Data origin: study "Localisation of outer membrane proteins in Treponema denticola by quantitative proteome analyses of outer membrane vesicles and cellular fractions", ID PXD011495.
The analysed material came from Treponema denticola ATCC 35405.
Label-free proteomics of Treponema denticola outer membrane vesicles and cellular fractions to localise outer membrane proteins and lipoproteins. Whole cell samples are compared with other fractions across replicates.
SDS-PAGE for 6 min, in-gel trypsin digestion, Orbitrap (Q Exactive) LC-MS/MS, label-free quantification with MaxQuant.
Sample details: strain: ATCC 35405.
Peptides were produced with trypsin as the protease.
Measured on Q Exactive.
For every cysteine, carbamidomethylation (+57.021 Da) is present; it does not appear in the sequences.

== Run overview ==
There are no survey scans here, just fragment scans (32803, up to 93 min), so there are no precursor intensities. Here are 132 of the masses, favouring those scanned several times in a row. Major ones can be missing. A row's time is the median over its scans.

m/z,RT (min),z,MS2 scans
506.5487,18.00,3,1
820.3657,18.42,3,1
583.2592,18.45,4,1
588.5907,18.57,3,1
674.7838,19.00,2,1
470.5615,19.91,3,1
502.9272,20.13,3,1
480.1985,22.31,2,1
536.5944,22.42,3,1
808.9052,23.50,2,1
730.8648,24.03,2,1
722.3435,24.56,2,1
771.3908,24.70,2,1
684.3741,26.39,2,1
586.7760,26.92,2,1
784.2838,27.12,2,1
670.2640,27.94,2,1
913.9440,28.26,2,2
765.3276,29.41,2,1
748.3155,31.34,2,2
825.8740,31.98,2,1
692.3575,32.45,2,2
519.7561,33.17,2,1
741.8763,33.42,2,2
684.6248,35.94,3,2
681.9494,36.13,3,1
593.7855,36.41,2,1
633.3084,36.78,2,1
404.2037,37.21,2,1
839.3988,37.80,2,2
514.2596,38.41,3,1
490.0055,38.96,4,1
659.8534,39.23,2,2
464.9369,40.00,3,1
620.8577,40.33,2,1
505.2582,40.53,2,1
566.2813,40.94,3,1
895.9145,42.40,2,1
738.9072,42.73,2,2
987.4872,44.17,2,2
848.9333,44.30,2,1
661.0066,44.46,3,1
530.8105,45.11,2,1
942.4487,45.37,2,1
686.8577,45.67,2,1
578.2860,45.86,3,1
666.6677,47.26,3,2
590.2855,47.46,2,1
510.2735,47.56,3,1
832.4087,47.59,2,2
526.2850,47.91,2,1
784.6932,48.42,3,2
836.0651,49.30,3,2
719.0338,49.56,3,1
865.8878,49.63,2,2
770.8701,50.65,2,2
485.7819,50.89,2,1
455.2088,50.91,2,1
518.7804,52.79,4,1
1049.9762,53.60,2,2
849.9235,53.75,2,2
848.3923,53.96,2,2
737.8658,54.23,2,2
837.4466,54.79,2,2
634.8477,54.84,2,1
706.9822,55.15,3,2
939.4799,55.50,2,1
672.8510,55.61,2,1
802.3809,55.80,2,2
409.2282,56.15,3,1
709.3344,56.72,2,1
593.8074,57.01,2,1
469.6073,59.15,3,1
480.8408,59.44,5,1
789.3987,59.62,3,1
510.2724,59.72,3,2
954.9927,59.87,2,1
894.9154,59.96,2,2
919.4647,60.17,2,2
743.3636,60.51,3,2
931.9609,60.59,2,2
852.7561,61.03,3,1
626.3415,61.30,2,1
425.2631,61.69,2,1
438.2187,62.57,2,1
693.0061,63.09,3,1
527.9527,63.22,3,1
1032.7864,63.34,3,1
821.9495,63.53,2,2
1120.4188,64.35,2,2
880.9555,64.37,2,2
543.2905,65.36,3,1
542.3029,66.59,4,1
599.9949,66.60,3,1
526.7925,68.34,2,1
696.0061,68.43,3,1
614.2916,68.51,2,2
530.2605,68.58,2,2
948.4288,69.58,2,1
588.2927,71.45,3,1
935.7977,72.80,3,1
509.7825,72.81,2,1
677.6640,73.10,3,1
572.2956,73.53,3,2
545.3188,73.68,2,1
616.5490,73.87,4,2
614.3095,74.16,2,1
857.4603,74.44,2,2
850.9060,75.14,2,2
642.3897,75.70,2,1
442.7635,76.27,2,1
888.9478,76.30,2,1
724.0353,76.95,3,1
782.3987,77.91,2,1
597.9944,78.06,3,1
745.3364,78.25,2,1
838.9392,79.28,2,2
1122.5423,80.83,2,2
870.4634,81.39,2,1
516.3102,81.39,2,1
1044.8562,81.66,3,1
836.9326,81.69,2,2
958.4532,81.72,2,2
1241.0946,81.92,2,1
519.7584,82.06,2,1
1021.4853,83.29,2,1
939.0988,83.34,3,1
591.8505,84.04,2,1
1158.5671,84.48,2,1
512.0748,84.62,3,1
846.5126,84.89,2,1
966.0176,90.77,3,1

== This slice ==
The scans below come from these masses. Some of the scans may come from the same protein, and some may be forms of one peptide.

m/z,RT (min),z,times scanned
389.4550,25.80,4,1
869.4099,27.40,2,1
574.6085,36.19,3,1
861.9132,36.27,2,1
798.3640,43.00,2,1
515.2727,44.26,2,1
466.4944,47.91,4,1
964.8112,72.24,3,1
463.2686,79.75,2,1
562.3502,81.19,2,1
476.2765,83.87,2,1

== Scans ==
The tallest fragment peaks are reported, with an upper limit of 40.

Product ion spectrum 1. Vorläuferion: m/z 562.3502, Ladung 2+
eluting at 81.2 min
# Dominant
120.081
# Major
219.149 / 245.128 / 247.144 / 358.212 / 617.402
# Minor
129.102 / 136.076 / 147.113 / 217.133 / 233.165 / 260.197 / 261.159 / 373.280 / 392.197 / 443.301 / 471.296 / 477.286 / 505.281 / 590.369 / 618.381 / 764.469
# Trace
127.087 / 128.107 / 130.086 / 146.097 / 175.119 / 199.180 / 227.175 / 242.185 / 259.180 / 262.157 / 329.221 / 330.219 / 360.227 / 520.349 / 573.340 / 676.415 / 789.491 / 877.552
Interpreted peaks: y(1) +K = 147.113 | y(2) +L = 260.197 | y(3) +L = 373.280 | y(4) +F = 520.349 | y(5) +P = 617.402 | y(6) +F = 764.469 | y(7) +I = 877.552 | b(2) +VF = 247.144 | b(3) +I = 360.227 | y(1)-H2O = 129.102 | y(1)-NH3 = 130.086 | y(2)-H2O = 242.185 | a(2) = 219.149 | internal LL-CO = 199.180 | internal FP-CO = 217.133 | internal LL = 227.175 | internal FI-CO = 233.165 | internal FP = 245.128 | internal FI = 261.159 | internal IFP = 358.212 | internal FPF = 392.197 | internal PFLL = 471.296 | internal FIFP = 505.281 | immonium F = 120.081
Best candidate: VFIFPFLLK (near certain, 99%)

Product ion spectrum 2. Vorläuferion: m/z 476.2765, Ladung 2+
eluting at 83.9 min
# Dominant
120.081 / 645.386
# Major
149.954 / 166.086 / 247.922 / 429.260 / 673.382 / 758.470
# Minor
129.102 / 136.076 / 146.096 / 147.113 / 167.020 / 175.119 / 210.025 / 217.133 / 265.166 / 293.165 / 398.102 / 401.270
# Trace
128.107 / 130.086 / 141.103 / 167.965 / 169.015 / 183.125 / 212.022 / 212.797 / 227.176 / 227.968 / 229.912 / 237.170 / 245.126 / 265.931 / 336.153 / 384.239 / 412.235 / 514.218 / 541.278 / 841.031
Interpreted peaks: y(1) +F = 166.086 | b(1) +[+26.0157]-R = 183.125 | b(3) +VF = 429.260 | b(5) +PF = 673.382 | b(2)-NH3 = 265.166 | b(3)-NH3 = 412.235 | a(3) = 401.270 | a(5) = 645.386 | immonium F = 120.081
Best candidate: [+26.0157]-RVFPFIF (very likely, 90%)

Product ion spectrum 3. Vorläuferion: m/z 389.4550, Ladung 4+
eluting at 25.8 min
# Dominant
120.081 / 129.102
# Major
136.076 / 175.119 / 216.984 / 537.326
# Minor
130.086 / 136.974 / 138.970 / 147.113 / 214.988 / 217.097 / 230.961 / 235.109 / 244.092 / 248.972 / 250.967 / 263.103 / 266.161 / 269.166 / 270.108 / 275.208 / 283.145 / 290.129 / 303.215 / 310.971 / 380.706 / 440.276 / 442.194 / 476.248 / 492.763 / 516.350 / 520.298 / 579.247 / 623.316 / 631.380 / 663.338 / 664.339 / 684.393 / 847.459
Interpreted peaks: y(1) +R = 175.119 | y(2) +K = 303.215 | y(3) +H = 440.276 | y(4) +P = 537.326 | y(4)^2 = 269.166 | y(5) +F = 684.393 | y(6) +Y = 847.459 | y(7)^2 +H = 492.763 | y(4)-NH3 = 520.298 | internal HK = 266.161 | internal PGD = 270.108 | internal PGDTA = 442.194 | immonium F = 120.081 | immonium Y = 136.076
Best candidate: KPGDTAHYFPHKR isolated at M+1 (near certain, 99%)

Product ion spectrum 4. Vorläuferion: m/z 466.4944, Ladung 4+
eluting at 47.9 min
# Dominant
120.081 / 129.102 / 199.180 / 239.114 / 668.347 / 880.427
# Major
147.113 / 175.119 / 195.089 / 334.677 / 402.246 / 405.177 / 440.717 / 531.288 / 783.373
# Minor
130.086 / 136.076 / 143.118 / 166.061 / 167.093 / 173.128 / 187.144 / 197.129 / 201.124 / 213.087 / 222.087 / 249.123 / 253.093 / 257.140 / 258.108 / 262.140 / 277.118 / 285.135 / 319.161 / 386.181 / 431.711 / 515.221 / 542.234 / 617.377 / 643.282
Interpreted peaks: y(1) +R = 175.119 | y(3) +VQ = 402.246 | y(4) +E = 531.288 | y(5) +H = 668.347 | y(5)^2 = 334.677 | y(6) +D = 783.373 | y(7) +P = 880.427 | y(7)^2 = 440.717 | y(4)-H2O^2 = 257.140 | y(7)-H2O^2 = 431.711 | a(2) = 199.180 | internal PD = 213.087 | internal TH = 239.114 | internal FE-CO = 249.123 | internal DH = 253.093 | internal EQ = 258.108 | internal FE = 277.118 | internal HF = 285.135 | internal THF = 386.181 | internal FEQ = 405.177 | internal THFE = 515.221 | internal HFEQ = 542.234 | immonium F = 120.081
Best candidate: LITHFEQIPDHEVQR isolated at M+1 (very likely, 90%)

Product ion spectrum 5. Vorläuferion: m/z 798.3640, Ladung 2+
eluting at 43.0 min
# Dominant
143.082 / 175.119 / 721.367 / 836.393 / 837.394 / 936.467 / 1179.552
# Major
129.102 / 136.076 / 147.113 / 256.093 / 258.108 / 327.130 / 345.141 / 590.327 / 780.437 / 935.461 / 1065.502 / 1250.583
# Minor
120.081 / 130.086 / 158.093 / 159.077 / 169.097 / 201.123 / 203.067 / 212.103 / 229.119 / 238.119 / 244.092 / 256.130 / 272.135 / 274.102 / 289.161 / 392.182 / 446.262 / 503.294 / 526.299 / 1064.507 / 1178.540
Interpreted peaks: y(1) +R = 175.119 | y(2) +N = 289.161 | y(4) +TI = 503.294 | y(5) +S = 590.327 | y(6) +M = 721.367 | y(7) +D = 836.393 | y(8) +V = 935.461 | y(9) +E = 1064.507 | y(10) +N = 1178.540 | b(2) +AA = 143.082 | b(3) +D = 258.108 | b(4) +S = 345.141 | y(1)-NH3 = 158.093 | y(2)-NH3 = 272.135 | b(4)-H2O = 327.130 | internal SA = 159.077 | internal EV-CO = 201.123 | internal DS = 203.067 | internal EV = 229.119 | internal NE = 244.092 | internal ADS-H2O = 256.093 | internal ADS = 274.102 | y(7) iso1 = 837.394 | y(8) iso1 = 936.467 | y(9) iso1 = 1065.502 | y(10) iso1 = 1179.552
Best candidate: AADSANEVDMSTINR isolated at M+2 (very likely, 95%); AADSAN[+0.9840]EVDMSTINR isolated at M+1 (long shot, 5%)

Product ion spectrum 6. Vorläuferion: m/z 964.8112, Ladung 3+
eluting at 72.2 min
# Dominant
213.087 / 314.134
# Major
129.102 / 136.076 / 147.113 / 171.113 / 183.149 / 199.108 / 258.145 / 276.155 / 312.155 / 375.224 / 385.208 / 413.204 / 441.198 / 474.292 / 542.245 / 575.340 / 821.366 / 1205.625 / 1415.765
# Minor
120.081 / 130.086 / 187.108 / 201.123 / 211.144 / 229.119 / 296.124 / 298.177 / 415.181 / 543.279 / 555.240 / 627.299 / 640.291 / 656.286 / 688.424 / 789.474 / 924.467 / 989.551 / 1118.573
Interpreted peaks: y(1) +K = 147.113 | y(2) +E = 276.155 | y(3) +V = 375.224 | y(4) +V = 474.292 | y(5) +T = 575.340 | y(6) +L = 688.424 | y(7) +T = 789.474 | y(9) +AE = 989.551 | y(11) +SE = 1205.625 | y(13) +PL = 1415.765 | b(2) +TP = 199.108 | b(3) +D = 314.134 | b(4) +V = 413.204 | b(5) +E = 542.245 | b(6) +N = 656.286 | y(1)-H2O = 129.102 | y(1)-NH3 = 130.086 | y(2)-H2O = 258.145 | b(3)-H2O = 296.124 | a(2) = 171.113 | a(4) = 385.208 | internal PL-CO = 183.149 | internal LS = 201.123 | internal PL = 211.144 | internal PD = 213.087 | internal VE = 229.119 | internal PLS = 298.177 | internal PDV = 312.155 | internal PTTD = 415.181 | internal PDVE = 441.198 | internal PTTDK = 543.279 | internal PDVEN = 555.240 | internal PLSEAE = 627.299 | immonium Y = 136.076
Best candidate: TPDVENPTTDKDYPLSEAETLTVVEK isolated at M+1 (near certain, 99%)

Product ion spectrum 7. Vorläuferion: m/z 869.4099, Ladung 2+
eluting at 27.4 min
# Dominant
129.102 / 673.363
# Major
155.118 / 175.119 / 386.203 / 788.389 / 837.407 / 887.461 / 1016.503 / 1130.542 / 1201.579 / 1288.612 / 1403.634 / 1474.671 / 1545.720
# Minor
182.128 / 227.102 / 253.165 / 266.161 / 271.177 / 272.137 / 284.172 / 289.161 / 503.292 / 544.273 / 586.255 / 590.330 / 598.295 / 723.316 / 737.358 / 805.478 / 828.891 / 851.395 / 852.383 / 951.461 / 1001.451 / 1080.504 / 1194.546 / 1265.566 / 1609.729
Interpreted peaks: y(1) +R = 175.119 | y(2) +N = 289.161 | y(4) +TI = 503.292 | y(5) +S = 590.330 | y(6) +M[+15.9949] = 737.358 | y(7) +D = 852.383 | y(8) +V = 951.461 | y(9) +E = 1080.504 | y(10) +N = 1194.546 | y(11) +A = 1265.566 | y(15) = 1609.729 | b(3) +KAA = 271.177 | b(4) +D = 386.203 | b(6) +SA = 544.273 | b(10) = 1001.451 | y(2)-NH3 = 272.137 | y(6)-CH4SO = 673.363 | y(7)-CH4SO = 788.389 | y(8)-CH4SO = 887.461 | y(9)-CH4SO = 1016.503 | y(10)-CH4SO = 1130.542 | y(11)-CH4SO = 1201.579 | y(12)-CH4SO = 1288.612 | y(13)-CH4SO = 1403.634 | y(14)-CH4SO = 1474.671 | y(15)-CH4SO = 1545.720 | b(2)-H2O = 182.128 | b(3)-H2O = 253.165 | parent-CH4SO^2 = 837.407
Best candidate: KAADSANEVDM[+15.9949]STINR (near certain, 99%)

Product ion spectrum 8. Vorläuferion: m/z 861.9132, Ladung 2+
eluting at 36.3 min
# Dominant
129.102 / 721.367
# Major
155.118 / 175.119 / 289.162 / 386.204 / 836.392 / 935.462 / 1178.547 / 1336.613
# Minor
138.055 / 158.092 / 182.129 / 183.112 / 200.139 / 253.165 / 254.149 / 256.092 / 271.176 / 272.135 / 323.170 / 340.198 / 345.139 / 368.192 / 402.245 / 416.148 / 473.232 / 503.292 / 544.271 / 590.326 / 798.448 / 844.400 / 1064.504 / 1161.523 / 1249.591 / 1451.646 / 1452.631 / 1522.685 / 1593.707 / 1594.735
Interpreted peaks: y(1) +R = 175.119 | y(2) +N = 289.162 | y(3) +I = 402.245 | y(4) +T = 503.292 | y(5) +S = 590.326 | y(6) +M = 721.367 | y(7) +D = 836.392 | y(8) +V = 935.462 | y(9) +E = 1064.504 | y(10) +N = 1178.547 | y(11) +A = 1249.591 | y(12) +S = 1336.613 | y(13) +D = 1451.646 | y(14) +A = 1522.685 | y(15) +A = 1593.707 | b(2) +KA = 200.139 | b(3) +A = 271.176 | b(4) +D = 386.204 | b(5) +S = 473.232 | b(6) +A = 544.271 | y(1)-NH3 = 158.092 | y(2)-NH3 = 272.135 | y(10)-NH3 = 1161.523 | b(2)-H2O = 182.129 | b(2)-NH3 = 183.112 | b(3)-H2O = 253.165 | b(3)-NH3 = 254.149 | b(4)-H2O = 368.192 | internal AADS = 345.139
Best candidate: KAADSANEVDMSTINR isolated at M+1 (near certain, 99%)

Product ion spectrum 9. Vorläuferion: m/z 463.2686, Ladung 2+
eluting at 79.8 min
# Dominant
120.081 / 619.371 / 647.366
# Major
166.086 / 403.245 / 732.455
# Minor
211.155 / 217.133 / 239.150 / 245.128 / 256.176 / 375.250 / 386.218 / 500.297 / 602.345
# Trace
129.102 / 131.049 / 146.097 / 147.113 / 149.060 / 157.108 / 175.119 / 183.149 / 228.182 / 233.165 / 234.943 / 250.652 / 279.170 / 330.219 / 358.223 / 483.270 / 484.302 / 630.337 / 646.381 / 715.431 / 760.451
Compared with scan 2, the neutral mass is about 26.02 Da lighter. Shared peaks include that scan's y(1). Moved by the same mass: that scan's b(3) to 403.245, b(5) to 647.366.
Interpreted peaks: y(1) +F = 166.086 | y(2) +I = 279.170 | b(2) +RV = 256.176 | b(3) +F = 403.245 | b(4) +P = 500.297 | b(4)^2 = 250.652 | b(5) +F = 647.366 | b(6) +I = 760.451 | b(2)-NH3 = 239.150 | b(3)-NH3 = 386.218 | b(4)-NH3 = 483.270 | b(5)-NH3 = 630.337 | a(2) = 228.182 | a(3) = 375.250 | a(5) = 619.371 | a(6) = 732.455 | internal FP-CO = 217.133 | internal FP = 245.128 | immonium F = 120.081
Best candidate: RVFPFIF (near certain, 99%)

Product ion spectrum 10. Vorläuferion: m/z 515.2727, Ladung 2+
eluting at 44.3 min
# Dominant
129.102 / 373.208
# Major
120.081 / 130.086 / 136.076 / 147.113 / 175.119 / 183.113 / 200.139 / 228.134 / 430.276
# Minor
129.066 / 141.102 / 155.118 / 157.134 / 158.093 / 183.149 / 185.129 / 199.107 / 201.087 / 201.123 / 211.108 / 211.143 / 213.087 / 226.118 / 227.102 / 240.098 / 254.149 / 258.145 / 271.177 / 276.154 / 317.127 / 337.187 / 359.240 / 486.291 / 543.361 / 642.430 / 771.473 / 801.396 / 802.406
Interpreted peaks: y(1) +K = 147.113 | y(2) +E = 276.154 | y(3) +P = 373.208 | y(4) +L = 486.291 | y(7) +AMN = 802.406 | b(2) +LN = 228.134 | y(1)-H2O = 129.102 | y(1)-NH3 = 130.086 | y(2)-H2O = 258.145 | b(2)-NH3 = 211.108 | a(2) = 200.139 | a(3) = 271.177 | internal NAM = 317.127
Best candidate: LNAMNLPEK (near certain, 99%)

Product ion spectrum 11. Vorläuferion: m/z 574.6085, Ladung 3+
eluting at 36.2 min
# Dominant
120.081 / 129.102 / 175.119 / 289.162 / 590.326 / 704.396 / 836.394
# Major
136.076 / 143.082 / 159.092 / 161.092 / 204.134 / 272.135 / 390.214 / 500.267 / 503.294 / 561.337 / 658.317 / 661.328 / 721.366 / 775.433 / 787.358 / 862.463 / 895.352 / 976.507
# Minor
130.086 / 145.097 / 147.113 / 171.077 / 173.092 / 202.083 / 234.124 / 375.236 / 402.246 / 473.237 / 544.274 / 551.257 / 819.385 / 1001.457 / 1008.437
Against scan 7, this peptide measures about 16.00 Da lighter. Recurring here: scan 7's b(6), b(10), y(1), y(2), y(4) and y(5). Moved by the same mass: scan 7's y(6) to 721.366, y(7) to 836.394.
Interpreted peaks: y(1) +R = 175.119 | y(2) +N = 289.162 | y(3) +I = 402.246 | y(4) +T = 503.294 | y(5) +S = 590.326 | y(6) +M = 721.366 | y(7) +D = 836.394 | b(5) = 473.237 | b(6) +A = 544.274 | b(7) +N = 658.317 | b(8) +E = 787.358 | b(10) +VD = 1001.457 | y(2)-NH3 = 272.135
Best candidate: KAADSANEVDMSTINR (near certain, 99%)

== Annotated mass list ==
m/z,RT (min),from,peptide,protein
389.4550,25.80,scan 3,KPGDTAHYFPHKR isolated at M+1,3-oxo-5-alpha-steroid 4-dehydrogenase 1 (Q73J79)
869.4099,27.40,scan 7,KAADSANEVDM[+15.9949]STINR,Flagellar Assembly Protein A N-terminal region domain-containing protein (Q73MV8)
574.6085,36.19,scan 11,KAADSANEVDMSTINR,Flagellar Assembly Protein A N-terminal region domain-containing protein (Q73MV8)
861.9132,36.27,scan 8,KAADSANEVDMSTINR isolated at M+1,Flagellar Assembly Protein A N-terminal region domain-containing protein (Q73MV8)
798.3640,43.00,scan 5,AADSANEVDMSTINR isolated at M+2,Flagellar Assembly Protein A N-terminal region domain-containing protein (Q73MV8)
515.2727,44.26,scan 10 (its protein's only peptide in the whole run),LNAMNLPEK,Major outer sheath protein (Q73L54) (rests on one peptide)
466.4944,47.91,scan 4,LITHFEQIPDHEVQR isolated at M+1,Flagellar Assembly Protein A N-terminal region domain-containing protein (Q73MV8)
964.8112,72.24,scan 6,TPDVENPTTDKDYPLSEAETLTVVEK isolated at M+1,Flagellar Assembly Protein A N-terminal region domain-containing protein (Q73MV8)
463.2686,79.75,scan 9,RVFPFIF,3-oxo-5-alpha-steroid 4-dehydrogenase 1 (Q73J79)
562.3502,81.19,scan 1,VFIFPFLLK,3-oxo-5-alpha-steroid 4-dehydrogenase 1 (Q73J79)
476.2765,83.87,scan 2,[+26.0157]-RVFPFIF,3-oxo-5-alpha-steroid 4-dehydrogenase 1 (Q73J79)

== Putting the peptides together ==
- Scans 1, 2, 3 and 9: 3 peptides of 3-oxo-5-alpha-steroid 4-dehydrogenase 1 (TDE_2697, Q73J79). These scans cover residues 92-100, 173-185 and 251-257 of its 257 residues.
- Scans 4, 5, 6, 7, 8 and 11: 4 peptides of Flagellar Assembly Protein A N-terminal region domain-containing protein (TDE_1398, Q73MV8). These scans cover residues 98-113, 161-175 and 187-212 of its 728 residues.